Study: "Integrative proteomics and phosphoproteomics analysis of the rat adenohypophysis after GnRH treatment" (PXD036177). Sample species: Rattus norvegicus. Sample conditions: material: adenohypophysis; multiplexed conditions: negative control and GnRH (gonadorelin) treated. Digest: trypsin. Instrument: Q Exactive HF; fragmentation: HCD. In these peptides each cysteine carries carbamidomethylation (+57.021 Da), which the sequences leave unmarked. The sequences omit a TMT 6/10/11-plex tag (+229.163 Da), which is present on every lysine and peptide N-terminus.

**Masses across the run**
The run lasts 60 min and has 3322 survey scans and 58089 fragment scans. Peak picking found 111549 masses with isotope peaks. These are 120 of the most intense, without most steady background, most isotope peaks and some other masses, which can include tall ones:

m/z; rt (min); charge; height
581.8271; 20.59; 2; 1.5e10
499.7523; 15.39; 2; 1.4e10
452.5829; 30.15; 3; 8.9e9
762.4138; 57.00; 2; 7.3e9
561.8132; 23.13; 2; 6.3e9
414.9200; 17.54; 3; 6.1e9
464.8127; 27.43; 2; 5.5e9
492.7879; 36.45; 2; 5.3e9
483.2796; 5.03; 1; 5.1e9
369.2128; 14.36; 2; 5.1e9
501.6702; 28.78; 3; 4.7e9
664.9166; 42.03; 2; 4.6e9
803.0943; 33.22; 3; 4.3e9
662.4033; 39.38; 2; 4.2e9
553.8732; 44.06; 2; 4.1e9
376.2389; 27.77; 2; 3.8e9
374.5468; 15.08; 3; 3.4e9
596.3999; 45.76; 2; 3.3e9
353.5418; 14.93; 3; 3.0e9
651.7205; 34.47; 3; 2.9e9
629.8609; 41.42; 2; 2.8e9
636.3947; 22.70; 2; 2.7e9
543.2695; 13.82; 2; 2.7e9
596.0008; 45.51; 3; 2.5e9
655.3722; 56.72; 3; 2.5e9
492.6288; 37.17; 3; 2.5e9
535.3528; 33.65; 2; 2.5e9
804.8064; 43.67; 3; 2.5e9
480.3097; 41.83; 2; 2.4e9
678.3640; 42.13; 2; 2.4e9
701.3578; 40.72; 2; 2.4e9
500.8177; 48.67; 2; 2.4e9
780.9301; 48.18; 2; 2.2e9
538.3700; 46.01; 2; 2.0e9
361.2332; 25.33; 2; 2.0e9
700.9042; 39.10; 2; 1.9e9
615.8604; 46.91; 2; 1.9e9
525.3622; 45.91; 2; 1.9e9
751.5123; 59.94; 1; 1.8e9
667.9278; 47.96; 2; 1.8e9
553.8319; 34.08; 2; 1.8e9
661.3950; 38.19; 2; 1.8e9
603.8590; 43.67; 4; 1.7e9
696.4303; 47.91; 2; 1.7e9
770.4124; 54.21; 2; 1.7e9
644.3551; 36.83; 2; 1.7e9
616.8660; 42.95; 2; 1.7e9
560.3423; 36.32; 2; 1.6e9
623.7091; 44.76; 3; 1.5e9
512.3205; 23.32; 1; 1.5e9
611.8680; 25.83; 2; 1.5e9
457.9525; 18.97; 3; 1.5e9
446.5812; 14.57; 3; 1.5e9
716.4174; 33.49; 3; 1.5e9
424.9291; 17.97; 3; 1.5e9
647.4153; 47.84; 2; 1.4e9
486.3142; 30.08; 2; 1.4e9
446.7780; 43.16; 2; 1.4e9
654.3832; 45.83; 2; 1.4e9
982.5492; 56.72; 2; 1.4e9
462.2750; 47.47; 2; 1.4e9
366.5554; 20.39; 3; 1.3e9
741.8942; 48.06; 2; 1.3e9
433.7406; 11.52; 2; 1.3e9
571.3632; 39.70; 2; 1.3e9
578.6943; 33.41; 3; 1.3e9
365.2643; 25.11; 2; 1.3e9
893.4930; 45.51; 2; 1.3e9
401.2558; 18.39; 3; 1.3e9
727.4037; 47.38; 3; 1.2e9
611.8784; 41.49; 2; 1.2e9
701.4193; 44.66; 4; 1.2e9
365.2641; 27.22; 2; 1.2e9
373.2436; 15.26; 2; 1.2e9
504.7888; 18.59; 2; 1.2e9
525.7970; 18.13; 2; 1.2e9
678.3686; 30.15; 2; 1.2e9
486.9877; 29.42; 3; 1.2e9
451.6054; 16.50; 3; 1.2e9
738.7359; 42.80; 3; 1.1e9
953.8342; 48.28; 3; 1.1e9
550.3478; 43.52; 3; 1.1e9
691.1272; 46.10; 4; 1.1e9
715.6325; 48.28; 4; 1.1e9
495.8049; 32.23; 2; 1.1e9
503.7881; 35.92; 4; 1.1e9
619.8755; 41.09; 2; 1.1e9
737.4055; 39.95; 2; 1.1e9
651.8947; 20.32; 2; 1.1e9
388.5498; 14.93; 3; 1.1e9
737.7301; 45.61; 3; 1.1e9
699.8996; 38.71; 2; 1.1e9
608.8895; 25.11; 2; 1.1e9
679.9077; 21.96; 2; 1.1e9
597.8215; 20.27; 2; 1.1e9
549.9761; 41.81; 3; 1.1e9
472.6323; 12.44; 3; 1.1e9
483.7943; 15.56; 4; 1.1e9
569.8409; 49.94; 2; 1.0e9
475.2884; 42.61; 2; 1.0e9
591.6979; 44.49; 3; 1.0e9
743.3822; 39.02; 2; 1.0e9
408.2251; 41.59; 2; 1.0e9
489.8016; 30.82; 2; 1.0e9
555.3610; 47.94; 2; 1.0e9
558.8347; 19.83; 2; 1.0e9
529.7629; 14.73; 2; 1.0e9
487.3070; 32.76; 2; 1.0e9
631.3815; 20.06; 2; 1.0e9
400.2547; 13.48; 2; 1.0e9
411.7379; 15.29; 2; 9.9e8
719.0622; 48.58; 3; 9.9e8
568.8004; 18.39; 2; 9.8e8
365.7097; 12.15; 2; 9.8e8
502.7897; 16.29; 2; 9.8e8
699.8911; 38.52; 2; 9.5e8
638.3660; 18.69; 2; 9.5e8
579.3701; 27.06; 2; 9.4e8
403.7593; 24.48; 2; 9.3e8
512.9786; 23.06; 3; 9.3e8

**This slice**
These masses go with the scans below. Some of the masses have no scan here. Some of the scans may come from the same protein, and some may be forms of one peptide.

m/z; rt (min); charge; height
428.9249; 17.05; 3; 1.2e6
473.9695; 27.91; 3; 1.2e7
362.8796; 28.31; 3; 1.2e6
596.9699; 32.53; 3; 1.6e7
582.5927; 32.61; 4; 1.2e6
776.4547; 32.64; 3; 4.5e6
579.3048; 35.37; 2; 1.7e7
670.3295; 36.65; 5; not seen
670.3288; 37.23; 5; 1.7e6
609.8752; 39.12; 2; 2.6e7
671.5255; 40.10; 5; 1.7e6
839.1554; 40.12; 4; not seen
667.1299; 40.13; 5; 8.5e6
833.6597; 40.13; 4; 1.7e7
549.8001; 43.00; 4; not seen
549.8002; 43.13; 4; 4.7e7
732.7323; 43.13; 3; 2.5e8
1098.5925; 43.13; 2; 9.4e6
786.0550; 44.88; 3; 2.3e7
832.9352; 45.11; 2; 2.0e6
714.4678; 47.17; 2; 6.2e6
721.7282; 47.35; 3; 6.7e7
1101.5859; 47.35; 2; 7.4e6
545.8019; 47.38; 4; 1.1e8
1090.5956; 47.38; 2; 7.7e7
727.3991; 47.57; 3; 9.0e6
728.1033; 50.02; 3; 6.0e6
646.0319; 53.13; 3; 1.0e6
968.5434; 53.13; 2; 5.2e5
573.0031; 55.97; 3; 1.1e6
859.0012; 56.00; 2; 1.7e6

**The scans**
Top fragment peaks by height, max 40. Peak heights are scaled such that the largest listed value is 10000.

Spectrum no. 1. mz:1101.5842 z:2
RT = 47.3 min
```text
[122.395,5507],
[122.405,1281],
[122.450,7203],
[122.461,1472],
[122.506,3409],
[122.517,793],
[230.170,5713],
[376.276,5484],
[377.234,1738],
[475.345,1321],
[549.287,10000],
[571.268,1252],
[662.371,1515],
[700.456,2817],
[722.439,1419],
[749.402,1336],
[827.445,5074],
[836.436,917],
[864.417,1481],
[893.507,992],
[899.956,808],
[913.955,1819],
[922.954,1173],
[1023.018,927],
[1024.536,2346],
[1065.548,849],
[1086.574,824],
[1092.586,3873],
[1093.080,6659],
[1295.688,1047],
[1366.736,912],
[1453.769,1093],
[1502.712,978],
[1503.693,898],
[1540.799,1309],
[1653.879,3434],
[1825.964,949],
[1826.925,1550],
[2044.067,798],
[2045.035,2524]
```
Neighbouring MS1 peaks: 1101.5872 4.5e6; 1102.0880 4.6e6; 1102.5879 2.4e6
Potential peptides: no peptide assigned

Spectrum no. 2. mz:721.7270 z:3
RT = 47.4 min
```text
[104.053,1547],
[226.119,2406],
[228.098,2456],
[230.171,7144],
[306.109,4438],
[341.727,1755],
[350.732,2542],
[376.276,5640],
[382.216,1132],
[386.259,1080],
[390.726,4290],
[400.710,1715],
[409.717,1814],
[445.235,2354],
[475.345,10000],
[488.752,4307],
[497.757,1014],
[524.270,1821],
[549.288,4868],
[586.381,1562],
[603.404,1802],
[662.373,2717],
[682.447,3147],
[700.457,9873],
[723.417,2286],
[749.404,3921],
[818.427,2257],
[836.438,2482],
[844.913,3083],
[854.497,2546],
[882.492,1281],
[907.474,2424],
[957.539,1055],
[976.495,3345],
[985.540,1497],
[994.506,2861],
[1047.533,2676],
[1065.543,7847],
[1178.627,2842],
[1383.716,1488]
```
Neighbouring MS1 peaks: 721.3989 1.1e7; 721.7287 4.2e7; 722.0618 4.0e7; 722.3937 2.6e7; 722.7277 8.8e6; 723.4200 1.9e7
Potential peptides:
#1 FGDLSSASAIMGN[Ammonia-loss]PQVK (prob. 0.75)
#2 none of these (prob. 0.25)
Protein: Hemoglobin subunit beta-2 (P11517) (or a close relative), if the peptide is right
Annotation:
imm M	104.053
int(PQ)	226.119
tag ion	230.171
y4++	350.732
y1	376.276
y5-NH3++	390.726
y2	475.345
b3	549.288
y3-NH3	586.381
y3	603.404
b4	662.373
y4-H2O	682.447
y4	700.457
b5	749.404
b6-H2O	818.427
b6	836.438
y6	854.497
b7	907.474
b8-H2O	976.495
y7	985.540
b8	994.506
b9-H2O	1047.533
b9	1065.543
b10	1178.627

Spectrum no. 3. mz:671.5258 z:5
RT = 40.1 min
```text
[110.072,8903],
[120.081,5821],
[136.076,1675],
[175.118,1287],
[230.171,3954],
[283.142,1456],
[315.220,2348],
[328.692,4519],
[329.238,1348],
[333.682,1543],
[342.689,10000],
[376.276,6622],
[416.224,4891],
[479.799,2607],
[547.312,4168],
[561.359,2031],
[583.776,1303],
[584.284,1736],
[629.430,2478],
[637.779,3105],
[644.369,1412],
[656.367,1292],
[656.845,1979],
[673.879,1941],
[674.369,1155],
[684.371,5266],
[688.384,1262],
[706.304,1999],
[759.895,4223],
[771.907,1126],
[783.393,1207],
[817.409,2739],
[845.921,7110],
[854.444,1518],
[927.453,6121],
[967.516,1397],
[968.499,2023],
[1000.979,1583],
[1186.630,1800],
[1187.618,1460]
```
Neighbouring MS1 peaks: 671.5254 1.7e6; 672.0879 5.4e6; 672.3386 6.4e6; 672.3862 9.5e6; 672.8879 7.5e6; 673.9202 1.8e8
Potential peptides:
#1 VPFDAATLHTSTAMAAQHGMDDDGTGQK plus a sodium ion in place of a proton (+21.982 Da), site not determined (prob. 0.40)
#2 none of these (prob. 0.60)
Protein: Gelsolin (Gsn, Q68FP1), if the peptide is right
Annotation:
imm H	110.072
imm F	120.081
tag ion	230.171
b1	329.238
y1	376.276
y3	561.359
y10++	637.779
b4	688.384
y11++	706.304

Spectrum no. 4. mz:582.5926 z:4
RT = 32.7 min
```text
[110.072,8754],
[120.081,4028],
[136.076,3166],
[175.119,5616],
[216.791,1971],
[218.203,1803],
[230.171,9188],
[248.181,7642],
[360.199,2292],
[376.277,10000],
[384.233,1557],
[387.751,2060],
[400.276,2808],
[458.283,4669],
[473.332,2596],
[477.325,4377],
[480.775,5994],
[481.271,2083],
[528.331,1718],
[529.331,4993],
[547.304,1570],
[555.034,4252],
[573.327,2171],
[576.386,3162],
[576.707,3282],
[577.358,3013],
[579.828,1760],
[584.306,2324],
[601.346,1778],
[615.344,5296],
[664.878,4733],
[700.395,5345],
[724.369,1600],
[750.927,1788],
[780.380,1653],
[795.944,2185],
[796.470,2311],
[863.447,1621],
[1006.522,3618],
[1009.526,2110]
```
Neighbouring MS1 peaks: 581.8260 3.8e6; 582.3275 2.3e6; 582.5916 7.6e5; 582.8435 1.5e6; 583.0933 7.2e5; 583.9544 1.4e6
Potential peptides:
#1 EKEDPTAVAPGPSLTK (prob. 0.99)
Protein: LIM and calponin homology domains 1 (Limch1, A0A8I5XVC5)
Annotation:
tag ion	230.171
y1	376.277
y5++	387.751
y2	477.325
b4++	480.775
b6++	579.828
b7++	615.344
b8++	664.878
b9++	700.395

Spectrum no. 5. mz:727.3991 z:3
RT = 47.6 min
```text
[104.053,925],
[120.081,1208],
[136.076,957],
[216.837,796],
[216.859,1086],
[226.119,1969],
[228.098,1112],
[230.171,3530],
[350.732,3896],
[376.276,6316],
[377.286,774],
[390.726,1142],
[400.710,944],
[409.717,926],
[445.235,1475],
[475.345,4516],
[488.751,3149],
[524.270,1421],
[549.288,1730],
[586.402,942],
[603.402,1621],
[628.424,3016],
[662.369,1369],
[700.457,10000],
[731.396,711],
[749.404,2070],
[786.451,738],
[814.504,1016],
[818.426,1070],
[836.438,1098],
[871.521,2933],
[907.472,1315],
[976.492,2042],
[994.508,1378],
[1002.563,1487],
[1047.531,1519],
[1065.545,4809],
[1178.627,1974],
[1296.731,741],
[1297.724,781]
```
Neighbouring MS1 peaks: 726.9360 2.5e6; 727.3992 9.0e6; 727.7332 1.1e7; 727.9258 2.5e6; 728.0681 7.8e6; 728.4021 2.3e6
Potential peptides:
#1 FGDLSSASAIMGNPQVK (prob. 0.99)
Protein: Hemoglobin subunit beta-2 (P11517) (or a close relative)
Annotation:
imm M	104.053
imm F	120.081
int(PQ)	226.119
tag ion	230.171
y4++	350.732
y1	376.276
y2	475.345
b3	549.288
y3	603.402
b4	662.369
y4	700.457
b5-H2O	731.396
b5	749.404
y5	814.504
b6-H2O	818.426
b6	836.438
y6	871.521
b7	907.472
b8-H2O	976.492
b8	994.508
y7	1002.563
b9-H2O	1047.531
b9	1065.545
b10	1178.627

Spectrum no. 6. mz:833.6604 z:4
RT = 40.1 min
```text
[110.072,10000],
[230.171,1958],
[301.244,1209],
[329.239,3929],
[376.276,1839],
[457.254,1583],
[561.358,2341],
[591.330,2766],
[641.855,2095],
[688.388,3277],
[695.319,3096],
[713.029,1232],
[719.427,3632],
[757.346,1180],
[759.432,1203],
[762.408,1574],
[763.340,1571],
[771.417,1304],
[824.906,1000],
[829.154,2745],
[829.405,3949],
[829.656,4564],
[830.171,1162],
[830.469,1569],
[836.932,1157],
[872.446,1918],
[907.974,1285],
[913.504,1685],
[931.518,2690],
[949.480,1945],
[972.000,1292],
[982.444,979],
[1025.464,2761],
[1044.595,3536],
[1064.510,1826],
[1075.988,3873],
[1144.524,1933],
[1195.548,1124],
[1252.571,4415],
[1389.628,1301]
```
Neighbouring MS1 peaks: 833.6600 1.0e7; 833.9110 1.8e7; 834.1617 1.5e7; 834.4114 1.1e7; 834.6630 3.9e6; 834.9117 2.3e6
Potential peptides:
#1 VPFDAATLHTSTAMAAQHGMDDDGTGQK (prob. 0.99)
Protein: Gelsolin (Gsn, Q68FP1)
Annotation:
imm H	110.072
tag ion	230.171
a1	301.244
b1	329.239
y1	376.276
y3	561.358
b9++	591.330
b10++	641.855
b4	688.388
y11++	695.319
b19+++	713.029
y5	719.427
b5	759.432
b13-H2O++	762.408
y20+++	763.340
b13++	771.417
precursor-H2O++++	829.154
precursor-NH3++++	829.405
precursor-NH3++++ 13C	829.656
b6	830.469
b14++	836.932
b15++	872.446
b16++	907.974
b7-H2O	913.504
b7	931.518
y7	949.480
b17++	972.000
y18++	1025.464
b8	1044.595
y8	1064.510
y19++	1075.988
y20++	1144.524
y9	1195.548
y10	1252.571
y11	1389.628

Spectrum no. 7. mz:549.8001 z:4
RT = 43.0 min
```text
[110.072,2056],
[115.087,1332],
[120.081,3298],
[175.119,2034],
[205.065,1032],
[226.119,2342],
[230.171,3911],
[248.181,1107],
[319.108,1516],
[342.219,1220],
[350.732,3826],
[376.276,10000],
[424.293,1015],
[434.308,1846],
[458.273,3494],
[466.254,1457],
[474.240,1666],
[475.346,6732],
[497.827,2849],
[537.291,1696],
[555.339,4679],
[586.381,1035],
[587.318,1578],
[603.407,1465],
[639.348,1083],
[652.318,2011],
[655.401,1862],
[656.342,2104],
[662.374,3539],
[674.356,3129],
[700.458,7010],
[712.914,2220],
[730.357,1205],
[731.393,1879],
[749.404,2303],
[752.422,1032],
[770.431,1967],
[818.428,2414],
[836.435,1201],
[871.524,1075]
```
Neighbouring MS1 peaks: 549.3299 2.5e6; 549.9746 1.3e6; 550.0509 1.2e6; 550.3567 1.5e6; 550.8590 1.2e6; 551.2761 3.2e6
Compared with scan 5, this peptide measures about 16.00 Da heavier. Recurring here: that scan's b5, b6, y1, y2, y3, y4, y4++ and y6.
Potential peptides:
#1 FGDLSSASAIM[Oxidation]GNPQVK (prob. 0.99)
Protein: Hemoglobin subunit beta-2 (P11517) (or a close relative)
Annotation:
imm F	120.081
int(M[Oxidation]G)	205.065
int(PQ)	226.119
tag ion	230.171
int(M[Oxidation]GN)	319.108
y4-NH3++	342.219
y4++	350.732
y1	376.276
y2	475.346
y3-NH3	586.381
y3	603.407
b4	662.374
y4	700.458
b5-H2O	731.393
b5	749.404
b6-H2O	818.428
b6	836.435
y6	871.524

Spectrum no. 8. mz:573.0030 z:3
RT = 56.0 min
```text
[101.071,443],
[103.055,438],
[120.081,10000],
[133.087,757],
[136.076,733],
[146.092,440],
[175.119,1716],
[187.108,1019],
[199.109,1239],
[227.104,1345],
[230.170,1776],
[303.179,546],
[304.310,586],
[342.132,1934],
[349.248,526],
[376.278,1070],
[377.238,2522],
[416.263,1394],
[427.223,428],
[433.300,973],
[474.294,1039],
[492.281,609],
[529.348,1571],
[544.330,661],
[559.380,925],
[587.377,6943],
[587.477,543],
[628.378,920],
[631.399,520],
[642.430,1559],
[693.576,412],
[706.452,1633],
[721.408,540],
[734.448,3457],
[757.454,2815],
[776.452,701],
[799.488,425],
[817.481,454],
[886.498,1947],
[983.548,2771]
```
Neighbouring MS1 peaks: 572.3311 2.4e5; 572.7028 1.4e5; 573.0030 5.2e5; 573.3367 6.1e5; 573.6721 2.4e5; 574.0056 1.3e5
Potential peptides:
#1 FPLFPEDILLQR (prob. 0.99)
Protein: Kelch-like protein 36 (Klhl36, Q66HD2)
Annotation:
imm Q	101.071
imm F	120.081
y1	175.119
int(PE-CO)	199.109
int(PE)	227.104
tag ion	230.170
y2	303.179
int(PED)	342.132
a1	349.248
b1	377.238
y3	416.263
b2	474.294
y8++	492.281
y4	529.348
a3	559.380
b3	587.377
y5	642.430
a4	706.452
b4	734.448
y6	757.454
y7	886.498
y8	983.548

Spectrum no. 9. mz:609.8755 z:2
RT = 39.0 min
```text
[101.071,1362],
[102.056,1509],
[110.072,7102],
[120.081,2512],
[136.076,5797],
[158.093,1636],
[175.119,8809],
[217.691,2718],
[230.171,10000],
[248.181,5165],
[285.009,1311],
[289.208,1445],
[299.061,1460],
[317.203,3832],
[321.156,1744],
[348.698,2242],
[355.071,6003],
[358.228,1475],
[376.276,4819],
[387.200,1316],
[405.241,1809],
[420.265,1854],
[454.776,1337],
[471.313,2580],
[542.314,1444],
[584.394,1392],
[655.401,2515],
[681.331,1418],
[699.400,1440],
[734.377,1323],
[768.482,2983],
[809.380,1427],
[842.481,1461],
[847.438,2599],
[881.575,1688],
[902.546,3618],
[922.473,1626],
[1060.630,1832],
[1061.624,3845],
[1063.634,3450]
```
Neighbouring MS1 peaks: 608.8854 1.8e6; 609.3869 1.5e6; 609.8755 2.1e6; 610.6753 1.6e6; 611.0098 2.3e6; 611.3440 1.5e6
Potential peptides:
#1 SPQLLIYR (prob. 0.80)
#2 SPQILIYR (prob. 0.20)
Protein: a variant or close relative of Ig-like domain-containing protein (A0ABK0M195)
Annotation for the first candidate:
imm Q	101.071
imm Y	136.076
y1-NH3	158.093
y1	175.119
tag ion	230.171
a1	289.208
b1	317.203
y2-NH3	321.156
b3	542.314
b4	655.401
b5	768.482
b6	881.575
y7	902.546

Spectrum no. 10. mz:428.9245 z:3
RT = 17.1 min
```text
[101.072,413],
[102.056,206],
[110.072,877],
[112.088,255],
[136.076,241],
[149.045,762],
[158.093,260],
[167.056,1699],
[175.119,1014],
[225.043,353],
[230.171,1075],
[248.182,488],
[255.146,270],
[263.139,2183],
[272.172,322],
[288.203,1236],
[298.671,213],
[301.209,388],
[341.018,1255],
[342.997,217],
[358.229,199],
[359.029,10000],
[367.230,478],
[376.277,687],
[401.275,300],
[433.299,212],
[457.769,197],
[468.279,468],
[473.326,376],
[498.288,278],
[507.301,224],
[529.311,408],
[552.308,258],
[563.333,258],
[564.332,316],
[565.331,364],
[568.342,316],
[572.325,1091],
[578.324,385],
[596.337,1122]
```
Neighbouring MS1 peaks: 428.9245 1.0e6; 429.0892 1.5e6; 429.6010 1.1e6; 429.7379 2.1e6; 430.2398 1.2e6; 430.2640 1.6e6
Potential peptides:
#1 RELQSAVPR (prob. 0.90)
Protein: Bystin (Bysl, Q80WL2)
Annotation:
imm Q	101.072
imm E	102.056
imm R-NH3	112.088
y1-NH3	158.093
y1	175.119
tag ion	230.171
y2-NH3	255.146
y2	272.172
b6++	457.769
b2-NH3	498.288
b7++	507.301
y5	529.311

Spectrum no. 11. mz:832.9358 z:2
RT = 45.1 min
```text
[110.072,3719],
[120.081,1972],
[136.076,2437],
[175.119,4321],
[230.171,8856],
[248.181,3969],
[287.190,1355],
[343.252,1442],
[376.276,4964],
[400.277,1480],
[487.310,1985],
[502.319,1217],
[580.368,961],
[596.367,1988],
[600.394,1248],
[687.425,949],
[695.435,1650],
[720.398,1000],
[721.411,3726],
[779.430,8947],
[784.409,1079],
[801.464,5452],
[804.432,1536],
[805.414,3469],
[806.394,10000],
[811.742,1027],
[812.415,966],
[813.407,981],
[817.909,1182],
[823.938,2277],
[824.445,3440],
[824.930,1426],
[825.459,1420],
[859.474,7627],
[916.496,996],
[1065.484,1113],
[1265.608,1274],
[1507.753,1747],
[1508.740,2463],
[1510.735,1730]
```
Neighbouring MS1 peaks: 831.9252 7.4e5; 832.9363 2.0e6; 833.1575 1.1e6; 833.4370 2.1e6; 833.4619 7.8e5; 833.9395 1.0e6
Potential peptides:
#1 GLSISGN[Deamidated]GPCLGFR (prob. 0.99)
Protein: Long-chain-fatty-acid--CoA ligase 6 (Acsl6, P33124)
Annotation:
imm F	120.081
y1	175.119
tag ion	230.171
b1	287.190
b2	400.277
b3	487.310
b4	600.394
b5	687.425
y7	806.394
precursor-H2O++	823.938
precursor-H2O++ 13C	824.445
b7	859.474
b8	916.496
y10	1065.484
y12	1265.608

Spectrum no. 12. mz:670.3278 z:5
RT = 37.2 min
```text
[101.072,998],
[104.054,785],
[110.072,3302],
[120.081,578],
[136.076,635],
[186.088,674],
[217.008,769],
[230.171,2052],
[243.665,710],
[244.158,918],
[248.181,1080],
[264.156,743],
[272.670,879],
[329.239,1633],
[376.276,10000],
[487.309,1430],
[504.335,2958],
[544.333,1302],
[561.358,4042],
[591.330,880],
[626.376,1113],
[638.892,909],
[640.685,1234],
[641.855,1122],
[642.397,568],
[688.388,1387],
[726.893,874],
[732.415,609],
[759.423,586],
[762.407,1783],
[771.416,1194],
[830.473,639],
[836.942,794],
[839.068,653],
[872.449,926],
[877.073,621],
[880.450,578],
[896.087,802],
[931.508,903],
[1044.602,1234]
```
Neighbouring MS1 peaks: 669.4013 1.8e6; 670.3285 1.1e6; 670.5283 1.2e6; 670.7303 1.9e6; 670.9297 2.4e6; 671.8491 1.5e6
Against scan 6, the neutral mass is about 15.99 Da heavier. Recurring here: scan 6's b8, b9++, b10++, b13++, b14++, b15++, y1 and y3.
Potential peptides:
#1 VPFDAATLHTSTAMAAQHGM[Oxidation]DDDGTGQK (prob. 0.75)
#2 VPFDAATLHTSTAM[Oxidation]AAQHGMDDDGTGQK (prob. 0.25)
Protein: Gelsolin (Gsn, Q68FP1)
Annotation for the first candidate:
imm Q	101.072
imm M	104.054
imm H	110.072
imm F	120.081
int(GQ)	186.088
tag ion	230.171
y2-NH3++	244.158
y3-NH3++	272.670
b1	329.239
y1	376.276
y2-NH3	487.309
y2	504.335
y3-NH3	544.333
y3	561.358
b9++	591.330
b10++	641.855
b4	688.388
b12-H2O++	726.893
b5	759.423
b13-H2O++	762.407
b13++	771.416
b6	830.473
b14++	836.942
b15++	872.449
b23+++	877.073
b24+++	896.087
b7	931.508
b8	1044.602

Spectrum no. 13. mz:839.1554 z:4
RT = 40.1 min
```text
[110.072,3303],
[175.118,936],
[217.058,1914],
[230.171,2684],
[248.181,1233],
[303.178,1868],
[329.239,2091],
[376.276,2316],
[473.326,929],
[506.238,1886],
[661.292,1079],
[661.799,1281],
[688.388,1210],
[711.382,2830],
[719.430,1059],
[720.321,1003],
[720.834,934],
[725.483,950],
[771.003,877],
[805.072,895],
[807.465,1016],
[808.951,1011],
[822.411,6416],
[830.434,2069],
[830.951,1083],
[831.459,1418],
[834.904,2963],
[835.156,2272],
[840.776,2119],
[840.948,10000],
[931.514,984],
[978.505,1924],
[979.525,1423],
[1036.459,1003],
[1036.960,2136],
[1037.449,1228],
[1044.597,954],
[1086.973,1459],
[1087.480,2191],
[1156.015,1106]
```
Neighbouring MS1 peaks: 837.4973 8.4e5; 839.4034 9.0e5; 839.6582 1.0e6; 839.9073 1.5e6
Potential peptides:
#1 VPFDAATLHTSTAMAAQHGMDDDGTGQK plus a sodium ion in place of a proton (+21.982 Da), site not determined (prob. 0.40)
#2 none of these (prob. 0.60)
Protein: Gelsolin (Gsn, Q68FP1), if the peptide is right
Annotation:
imm H	110.072
tag ion	230.171
b1	329.239
y1	376.276
b4	688.388
y5	719.430
precursor-NH3++++	834.904
precursor-NH3++++ 13C	835.156
b7	931.514
y18++	1036.459
y18++ 13C	1036.960
b8	1044.597
y19++	1086.973
y19++ 13C	1087.480

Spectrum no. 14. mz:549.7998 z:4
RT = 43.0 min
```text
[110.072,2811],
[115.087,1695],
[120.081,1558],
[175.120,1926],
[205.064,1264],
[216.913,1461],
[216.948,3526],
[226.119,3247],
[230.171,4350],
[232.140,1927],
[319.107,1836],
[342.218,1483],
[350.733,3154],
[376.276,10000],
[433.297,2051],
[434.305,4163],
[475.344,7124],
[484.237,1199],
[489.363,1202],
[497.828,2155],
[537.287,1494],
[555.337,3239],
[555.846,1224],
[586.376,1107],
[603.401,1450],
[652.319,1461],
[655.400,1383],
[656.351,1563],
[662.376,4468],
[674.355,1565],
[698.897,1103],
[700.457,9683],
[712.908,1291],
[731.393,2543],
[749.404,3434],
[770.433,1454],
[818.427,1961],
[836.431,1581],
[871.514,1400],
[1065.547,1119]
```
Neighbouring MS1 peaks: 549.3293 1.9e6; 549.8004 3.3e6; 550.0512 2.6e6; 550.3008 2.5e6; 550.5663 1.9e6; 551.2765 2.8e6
Same precursor as scan 7 and at about the same time. Recurring here: that scan's b5, b6, y1, y2, y3, y4, y4++ and y6.
Potential peptides:
#1 FGDLSSASAIM[Oxidation]GNPQVK (prob. 0.99)
Protein: Hemoglobin subunit beta-2 (P11517) (or a close relative)
Annotation:
imm F	120.081
int(M[Oxidation]G)	205.064
int(PQ)	226.119
tag ion	230.171
int(M[Oxidation]GN)	319.107
y4-NH3++	342.218
y4++	350.733
y1	376.276
y2	475.344
y3-NH3	586.376
y3	603.401
b4	662.376
y4	700.457
b5-H2O	731.393
b5	749.404
b6-H2O	818.427
b6	836.431
y6	871.514
b9	1065.547

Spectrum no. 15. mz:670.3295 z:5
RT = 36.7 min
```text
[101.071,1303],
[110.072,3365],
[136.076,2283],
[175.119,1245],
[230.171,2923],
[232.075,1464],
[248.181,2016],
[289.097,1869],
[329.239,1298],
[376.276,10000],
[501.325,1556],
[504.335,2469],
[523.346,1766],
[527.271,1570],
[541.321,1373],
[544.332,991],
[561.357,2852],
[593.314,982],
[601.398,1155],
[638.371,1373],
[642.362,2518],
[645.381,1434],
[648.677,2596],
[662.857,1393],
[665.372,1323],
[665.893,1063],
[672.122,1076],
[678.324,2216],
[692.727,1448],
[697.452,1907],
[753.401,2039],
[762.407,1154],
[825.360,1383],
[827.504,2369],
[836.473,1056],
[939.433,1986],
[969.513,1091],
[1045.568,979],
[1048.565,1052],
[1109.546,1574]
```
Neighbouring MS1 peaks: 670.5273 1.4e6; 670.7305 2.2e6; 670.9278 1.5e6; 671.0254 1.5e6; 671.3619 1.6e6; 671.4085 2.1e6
Potential peptides:
#1 VPFDAATLHTSTAMAAQHGM[Oxidation]DDDGTGQK (prob. 0.35)
#2 VPFDAATLHTSTAM[Oxidation]AAQHGMDDDGTGQK (prob. 0.25)
#3 none of these (prob. 0.40)
Protein: Gelsolin (Gsn, Q68FP1), if the peptide is right
Annotation for the first candidate:
imm Q	101.071
imm H	110.072
tag ion	230.171
b1	329.239
y1	376.276
y2	504.335
y3-NH3	544.332
y3	561.357
y4-NH3	645.381
b13-H2O++	762.407

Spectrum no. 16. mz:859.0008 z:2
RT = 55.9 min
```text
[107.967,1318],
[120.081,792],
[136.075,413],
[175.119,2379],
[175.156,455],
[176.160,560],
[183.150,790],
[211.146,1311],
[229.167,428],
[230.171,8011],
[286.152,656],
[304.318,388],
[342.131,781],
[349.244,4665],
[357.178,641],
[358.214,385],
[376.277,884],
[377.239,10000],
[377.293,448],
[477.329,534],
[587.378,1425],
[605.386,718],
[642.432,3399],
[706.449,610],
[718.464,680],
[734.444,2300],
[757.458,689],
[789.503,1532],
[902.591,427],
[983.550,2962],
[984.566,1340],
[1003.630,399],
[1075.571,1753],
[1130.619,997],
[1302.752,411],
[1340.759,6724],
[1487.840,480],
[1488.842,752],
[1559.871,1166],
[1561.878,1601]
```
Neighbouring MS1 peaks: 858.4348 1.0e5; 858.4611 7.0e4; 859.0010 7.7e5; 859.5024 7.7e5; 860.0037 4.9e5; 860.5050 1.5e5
The same neutral mass as scan 8, in a different charge state and at about the same time. Recurring here: that scan's b1, b3, b4, y1, y5, y6 and y8.
Potential peptides:
#1 FPLFPEDILLQR (prob. 0.99)
Protein: Kelch-like protein 36 (Klhl36, Q66HD2)
Annotation:
imm F	120.081
y1	175.119
int(PL-CO)	183.150
int(PL)	211.146
tag ion	230.171
y2-NH3	286.152
int(PED)	342.131
a1	349.244
int(PLF)	358.214
b1	377.239
b3	587.378
y5	642.432
a4	706.449
b4	734.444
y6	757.458
y8	983.550
b7	1075.571
y9	1130.619
y11	1340.759

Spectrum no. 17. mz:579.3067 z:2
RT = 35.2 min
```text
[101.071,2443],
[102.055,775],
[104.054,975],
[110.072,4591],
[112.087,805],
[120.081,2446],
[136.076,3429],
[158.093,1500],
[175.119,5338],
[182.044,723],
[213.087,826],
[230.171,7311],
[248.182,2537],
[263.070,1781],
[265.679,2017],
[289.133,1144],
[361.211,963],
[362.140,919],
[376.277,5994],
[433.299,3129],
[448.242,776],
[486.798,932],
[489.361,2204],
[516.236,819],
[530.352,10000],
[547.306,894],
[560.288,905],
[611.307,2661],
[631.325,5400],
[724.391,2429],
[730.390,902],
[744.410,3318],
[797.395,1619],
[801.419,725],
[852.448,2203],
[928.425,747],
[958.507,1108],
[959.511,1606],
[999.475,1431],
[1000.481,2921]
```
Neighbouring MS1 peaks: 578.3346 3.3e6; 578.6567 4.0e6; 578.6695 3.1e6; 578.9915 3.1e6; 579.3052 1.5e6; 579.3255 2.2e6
Potential peptides:
#1 MSYLQMR (prob. 0.99)
Protein: Transmembrane protein 59 (Tmem59, D3ZTP3)
Annotation:
imm Q	101.071
imm M	104.054
imm R-NH3	112.087
imm Y	136.076
y1-NH3	158.093
y1	175.119
tag ion	230.171
y2-NH3	289.133
b1	361.211
b2	448.242
y4	547.306
b3	611.307
b4	724.391
y6	797.395
b5	852.448

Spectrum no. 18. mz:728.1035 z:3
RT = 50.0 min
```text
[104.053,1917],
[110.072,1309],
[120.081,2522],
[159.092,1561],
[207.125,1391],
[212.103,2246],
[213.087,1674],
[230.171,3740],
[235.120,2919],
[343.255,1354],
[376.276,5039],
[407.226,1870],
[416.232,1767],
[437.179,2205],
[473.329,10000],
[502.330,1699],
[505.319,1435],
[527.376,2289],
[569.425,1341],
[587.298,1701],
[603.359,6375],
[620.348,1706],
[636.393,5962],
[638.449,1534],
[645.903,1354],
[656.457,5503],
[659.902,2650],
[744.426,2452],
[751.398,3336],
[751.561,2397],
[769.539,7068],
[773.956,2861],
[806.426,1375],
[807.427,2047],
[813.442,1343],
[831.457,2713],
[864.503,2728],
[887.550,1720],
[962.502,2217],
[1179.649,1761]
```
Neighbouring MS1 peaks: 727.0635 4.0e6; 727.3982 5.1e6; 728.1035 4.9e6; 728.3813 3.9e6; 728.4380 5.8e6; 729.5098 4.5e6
Potential peptides:
#1 LLLSIPHSDLLDYPK (prob. 0.99)
Protein: Exportin 7 (Xpo7, F1LQM9)
Annotation:
imm H	110.072
int(PH-CO)	207.125
tag ion	230.171
int(PH)	235.120
b1	343.255
y1	376.276
int(PHSD)	437.179
y2	473.329
b7++	502.330
b3	569.425
b9++	603.359
y3	636.393
b4-H2O	638.449
b4	656.457
b10++	659.902
b5	769.539
b12++	773.956
y5	864.503
y8	1179.649

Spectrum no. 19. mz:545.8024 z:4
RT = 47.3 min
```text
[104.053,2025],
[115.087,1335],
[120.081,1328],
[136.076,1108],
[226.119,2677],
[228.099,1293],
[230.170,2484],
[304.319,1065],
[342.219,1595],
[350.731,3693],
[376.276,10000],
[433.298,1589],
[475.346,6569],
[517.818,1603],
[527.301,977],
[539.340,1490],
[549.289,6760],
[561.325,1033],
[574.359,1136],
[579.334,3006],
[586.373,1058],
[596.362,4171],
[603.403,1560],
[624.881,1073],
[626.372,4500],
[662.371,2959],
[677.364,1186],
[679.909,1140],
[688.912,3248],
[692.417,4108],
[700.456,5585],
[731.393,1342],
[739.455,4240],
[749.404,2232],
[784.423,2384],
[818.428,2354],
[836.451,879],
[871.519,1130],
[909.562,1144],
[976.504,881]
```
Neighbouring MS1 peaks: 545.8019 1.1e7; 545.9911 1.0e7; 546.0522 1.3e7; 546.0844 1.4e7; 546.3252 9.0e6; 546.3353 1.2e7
The same neutral mass as scan 5, in a different charge state and at about the same time. The peaks in common include scan 5's b4, b5, y1, y2, y3, y4, y4++ and y6.
Potential peptides:
#1 FGDLSSASAIMGNPQVK (prob. 0.99)
Protein: Hemoglobin subunit beta-2 (P11517) (or a close relative)
Annotation:
imm M	104.053
imm F	120.081
int(PQ)	226.119
tag ion	230.170
y4-NH3++	342.219
y4++	350.731
y1	376.276
y2	475.346
b3	549.289
y3-NH3	586.373
y3	603.403
b4	662.371
y4	700.456
b5-H2O	731.393
b5	749.404
b6-H2O	818.428
y6	871.519
b8-H2O	976.504

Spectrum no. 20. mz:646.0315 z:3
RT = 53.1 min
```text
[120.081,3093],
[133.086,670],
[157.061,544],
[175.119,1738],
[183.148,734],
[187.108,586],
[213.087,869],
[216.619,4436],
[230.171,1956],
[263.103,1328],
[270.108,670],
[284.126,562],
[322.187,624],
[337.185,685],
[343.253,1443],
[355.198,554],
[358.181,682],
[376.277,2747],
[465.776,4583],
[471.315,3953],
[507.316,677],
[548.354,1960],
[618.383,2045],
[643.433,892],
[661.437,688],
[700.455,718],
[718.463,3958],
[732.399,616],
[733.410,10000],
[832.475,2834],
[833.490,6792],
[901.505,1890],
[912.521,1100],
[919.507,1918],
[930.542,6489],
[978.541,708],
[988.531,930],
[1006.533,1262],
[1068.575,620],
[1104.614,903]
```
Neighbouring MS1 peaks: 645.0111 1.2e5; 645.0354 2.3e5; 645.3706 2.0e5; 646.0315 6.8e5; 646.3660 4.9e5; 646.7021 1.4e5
Potential peptides:
#1 LQFDVSSPN[Deamidated]GILLFR (prob. 0.99)
Protein: Exportin 7 (Xpo7, F1LQM9)
Annotation:
imm F	120.081
y1	175.119
int(VS)	187.108
int(PN[Deamidated])	213.087
tag ion	230.171
int(FD)	263.103
int(PN[Deamidated]G)	270.108
y2	322.187
b1	343.253
y8++	465.776
b2	471.315
y4	548.354
b3	618.383
y5	661.437
y6	718.463
b4	733.410
b5	832.475
y7	833.490
b6-H2O	901.505
b6	919.507
y8	930.542
a7	978.541
b7-H2O	988.531
b7	1006.533
y10	1104.614

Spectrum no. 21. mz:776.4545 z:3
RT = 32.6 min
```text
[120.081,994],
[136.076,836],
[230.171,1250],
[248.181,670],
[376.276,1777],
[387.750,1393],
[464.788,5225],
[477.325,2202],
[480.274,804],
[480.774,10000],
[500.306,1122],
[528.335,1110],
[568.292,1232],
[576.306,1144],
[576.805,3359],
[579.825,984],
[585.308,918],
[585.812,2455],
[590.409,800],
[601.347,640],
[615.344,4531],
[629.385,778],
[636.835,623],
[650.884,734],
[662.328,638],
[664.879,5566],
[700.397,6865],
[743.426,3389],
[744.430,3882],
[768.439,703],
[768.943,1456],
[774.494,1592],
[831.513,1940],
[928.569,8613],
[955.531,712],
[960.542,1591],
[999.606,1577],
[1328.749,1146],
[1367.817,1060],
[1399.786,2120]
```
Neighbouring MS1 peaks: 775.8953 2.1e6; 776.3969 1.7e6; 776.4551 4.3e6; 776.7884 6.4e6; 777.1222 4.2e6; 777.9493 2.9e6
The same neutral mass as scan 4, at another charge and at about the same time. Recurring here: that scan's b4++, b6++, b7++, b8++, b9++, y1, y2 and y5++.
Potential peptides:
#1 EKEDPTAVAPGPSLTK (prob. 0.99)
Protein: LIM and calponin homology domains 1 (Limch1, A0A8I5XVC5)
Annotation:
tag ion	230.171
y1	376.276
y5++	387.750
y7++	464.788
y2	477.325
b4++	480.774
y8++	500.306
b6++	579.825
y3	590.409
b7++	615.344
b8++	664.879
b9++	700.397
y5	774.494
y6	831.513
y7	928.569
b4	960.542
y8	999.606
b8	1328.749
y12	1367.817
b9	1399.786

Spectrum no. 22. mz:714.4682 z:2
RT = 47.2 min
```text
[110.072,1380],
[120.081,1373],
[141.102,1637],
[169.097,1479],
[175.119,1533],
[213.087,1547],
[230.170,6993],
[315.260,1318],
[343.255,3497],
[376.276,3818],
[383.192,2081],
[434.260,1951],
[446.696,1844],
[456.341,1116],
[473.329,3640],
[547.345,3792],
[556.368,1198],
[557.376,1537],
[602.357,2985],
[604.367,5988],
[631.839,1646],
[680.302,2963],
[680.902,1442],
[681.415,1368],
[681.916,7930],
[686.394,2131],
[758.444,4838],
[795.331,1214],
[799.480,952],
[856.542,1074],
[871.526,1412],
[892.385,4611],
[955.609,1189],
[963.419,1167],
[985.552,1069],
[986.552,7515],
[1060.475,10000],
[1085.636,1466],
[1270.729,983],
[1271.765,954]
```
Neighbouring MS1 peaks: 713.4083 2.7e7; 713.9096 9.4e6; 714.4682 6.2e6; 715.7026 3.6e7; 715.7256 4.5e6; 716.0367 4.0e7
Potential peptides:
#1 ILTLGEVPK (prob. 0.99)
Protein: Exportin 7 (Xpo7, F1LQM9)
Annotation:
tag ion	230.170
a1	315.260
b1	343.255
y1	376.276
b2	456.341
y2	473.329
b3	557.376
b6	856.542
b7	955.609

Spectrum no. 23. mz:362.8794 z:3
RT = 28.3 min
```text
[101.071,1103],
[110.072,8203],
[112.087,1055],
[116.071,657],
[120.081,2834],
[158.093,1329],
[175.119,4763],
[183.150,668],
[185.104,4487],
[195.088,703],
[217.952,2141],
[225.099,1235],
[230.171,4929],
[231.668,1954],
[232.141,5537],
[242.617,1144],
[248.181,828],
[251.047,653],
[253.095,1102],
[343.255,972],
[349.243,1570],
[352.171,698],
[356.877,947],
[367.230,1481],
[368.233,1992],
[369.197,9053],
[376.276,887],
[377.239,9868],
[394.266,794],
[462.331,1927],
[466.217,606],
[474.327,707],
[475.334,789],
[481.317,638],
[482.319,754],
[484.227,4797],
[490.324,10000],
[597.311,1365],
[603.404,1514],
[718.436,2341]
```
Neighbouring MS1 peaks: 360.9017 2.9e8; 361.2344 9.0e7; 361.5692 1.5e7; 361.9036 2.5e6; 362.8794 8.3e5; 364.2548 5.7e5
Potential peptides:
#1 FILDHGR (prob. 0.99)
Protein: Gelsolin (Gsn, Q68FP1)
Annotation:
imm H	110.072
imm R-NH3	112.087
imm F	120.081
y1-NH3	158.093
y1	175.119
y3++	185.104
int(HG)	195.088
int(DH-CO)	225.099
tag ion	230.171
y2	232.141
y4++	242.617
int(DH)	253.095
a1	349.243
y3-NH3	352.171
precursor-H2O+++	356.877
y3	369.197
b1	377.239
a2	462.331
y4-H2O	466.217
y4	484.227
b2	490.324
y5	597.311
b3	603.404
b4	718.436

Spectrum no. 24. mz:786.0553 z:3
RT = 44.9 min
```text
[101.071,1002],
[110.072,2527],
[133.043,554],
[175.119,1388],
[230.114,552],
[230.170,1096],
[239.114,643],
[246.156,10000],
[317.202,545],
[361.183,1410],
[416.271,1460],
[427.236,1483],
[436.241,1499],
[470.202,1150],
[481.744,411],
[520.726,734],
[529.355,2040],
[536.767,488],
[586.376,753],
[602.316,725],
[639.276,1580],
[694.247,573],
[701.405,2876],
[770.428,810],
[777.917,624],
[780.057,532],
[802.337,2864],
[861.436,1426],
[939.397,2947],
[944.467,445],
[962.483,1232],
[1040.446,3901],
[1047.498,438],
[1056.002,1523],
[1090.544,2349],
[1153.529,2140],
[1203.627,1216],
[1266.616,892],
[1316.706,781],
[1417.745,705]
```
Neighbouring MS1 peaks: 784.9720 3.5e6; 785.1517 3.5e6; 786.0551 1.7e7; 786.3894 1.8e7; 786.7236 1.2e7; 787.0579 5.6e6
Potential peptides:
#1 SVIGDCTQLLTHYYDDAR (prob. 0.99)
Protein: Long-chain-fatty-acid--CoA ligase 6 (Acsl6, P33124)
Annotation:
imm Q	101.071
imm H	110.072
imm C(cam)	133.043
y1	175.119
int(TQ)	230.114
tag ion	230.170
int(TH)	239.114
y2	246.156
b1	317.202
y3	361.183
b2	416.271
y7++	470.202
y8++	520.726
b3	529.355
b4	586.376
y5	639.276
b5	701.405
b12++	777.917
precursor-H2O+++	780.057
y6	802.337
b6	861.436
y7	939.397
b7-H2O	944.467
b7	962.483
y8	1040.446
b16-NH3++	1047.498
b16++	1056.002
b8	1090.544
y9	1153.529
b9	1203.627
y10	1266.616
b10	1316.706
b11	1417.745

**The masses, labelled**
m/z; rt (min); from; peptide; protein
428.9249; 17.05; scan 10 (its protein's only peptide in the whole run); RELQSAVPR; Bysl (rests on one peptide)
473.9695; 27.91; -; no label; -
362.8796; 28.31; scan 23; FILDHGR; Gsn
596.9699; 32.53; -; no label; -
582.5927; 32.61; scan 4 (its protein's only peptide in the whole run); EKEDPTAVAPGPSLTK; Limch1 (rests on one peptide)
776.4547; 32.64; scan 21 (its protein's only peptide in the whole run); EKEDPTAVAPGPSLTK; Limch1 (rests on one peptide)
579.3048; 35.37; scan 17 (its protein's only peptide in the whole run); MSYLQMR; Tmem59 (rests on one peptide)
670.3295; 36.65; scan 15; VPFDAATLHTSTAMAAQHGM[Oxidation]DDDGTGQK (only a guess); Gsn, if the peptide is right
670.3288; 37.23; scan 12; VPFDAATLHTSTAMAAQHGM[Oxidation]DDDGTGQK (site uncertain); Gsn
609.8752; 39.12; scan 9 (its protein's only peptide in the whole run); SPQLLIYR (I or L uncertain); a variant or close relative of Ig-like domain-containing protein (A0ABK0M195) (rests on one peptide)
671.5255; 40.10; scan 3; VPFDAATLHTSTAMAAQHGMDDDGTGQK, carrying a sodium ion in place of a proton (+21.982 Da) at an undetermined site (only a guess); Gsn, if the peptide is right
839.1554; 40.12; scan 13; VPFDAATLHTSTAMAAQHGMDDDGTGQK, carrying a sodium ion in place of a proton (+21.982 Da) at an undetermined site (only a guess); Gsn, if the peptide is right
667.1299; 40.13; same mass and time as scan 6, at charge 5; VPFDAATLHTSTAMAAQHGMDDDGTGQK; Gsn
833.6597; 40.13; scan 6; VPFDAATLHTSTAMAAQHGMDDDGTGQK; Gsn
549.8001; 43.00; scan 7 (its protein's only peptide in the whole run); FGDLSSASAIM[Oxidation]GNPQVK; Hemoglobin subunit beta-2 (P11517) (or a close relative) (rests on one peptide)
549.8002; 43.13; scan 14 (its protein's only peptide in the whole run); FGDLSSASAIM[Oxidation]GNPQVK; Hemoglobin subunit beta-2 (P11517) (or a close relative) (rests on one peptide)
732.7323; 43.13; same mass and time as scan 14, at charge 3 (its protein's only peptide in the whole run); FGDLSSASAIM[Oxidation]GNPQVK; Hemoglobin subunit beta-2 (P11517) (or a close relative) (rests on one peptide)
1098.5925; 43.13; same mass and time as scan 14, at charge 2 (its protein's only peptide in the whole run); FGDLSSASAIM[Oxidation]GNPQVK; Hemoglobin subunit beta-2 (P11517) (or a close relative) (rests on one peptide)
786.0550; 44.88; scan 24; SVIGDCTQLLTHYYDDAR; Acsl6
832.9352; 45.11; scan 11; GLSISGN[Deamidated]GPCLGFR; Acsl6
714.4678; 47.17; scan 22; ILTLGEVPK; Xpo7
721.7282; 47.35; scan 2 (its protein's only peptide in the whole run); FGDLSSASAIMGN[Ammonia-loss]PQVK (uncertain); Hemoglobin subunit beta-2 (P11517) (or a close relative), if the peptide is right (rests on one peptide)
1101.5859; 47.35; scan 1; no label; -
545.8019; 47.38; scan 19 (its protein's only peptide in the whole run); FGDLSSASAIMGNPQVK; Hemoglobin subunit beta-2 (P11517) (or a close relative) (rests on one peptide)
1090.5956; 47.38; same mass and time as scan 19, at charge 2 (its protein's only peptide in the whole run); FGDLSSASAIMGNPQVK; Hemoglobin subunit beta-2 (P11517) (or a close relative) (rests on one peptide)
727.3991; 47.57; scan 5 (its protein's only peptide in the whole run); FGDLSSASAIMGNPQVK; Hemoglobin subunit beta-2 (P11517) (or a close relative) (rests on one peptide)
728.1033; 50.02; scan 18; LLLSIPHSDLLDYPK; Xpo7
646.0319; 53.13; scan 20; LQFDVSSPN[Deamidated]GILLFR; Xpo7
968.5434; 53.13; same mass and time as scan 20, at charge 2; LQFDVSSPN[Deamidated]GILLFR; Xpo7
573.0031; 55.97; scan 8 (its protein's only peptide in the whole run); FPLFPEDILLQR; Klhl36 (rests on one peptide)
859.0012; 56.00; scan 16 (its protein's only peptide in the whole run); FPLFPEDILLQR; Klhl36 (rests on one peptide)

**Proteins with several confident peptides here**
- Scans 6, 12 and 23: 2 peptides of Gelsolin (Gsn, Q68FP1). These scans cover residues 330-336 and 418-445 of its 780 residues. Scans 3, 13 and 15 may belong here too.
- Scans 11 and 24: 2 peptides of Long-chain-fatty-acid--CoA ligase 6 (Acsl6, P33124). These scans cover residues 73-90 and 99-112 of its 697 residues.
- Scans 18, 20 and 22: 3 peptides of Exportin 7 (Xpo7, F1LQM9). These scans cover residues 787-801, 814-822 and 872-886 of its 1088 residues.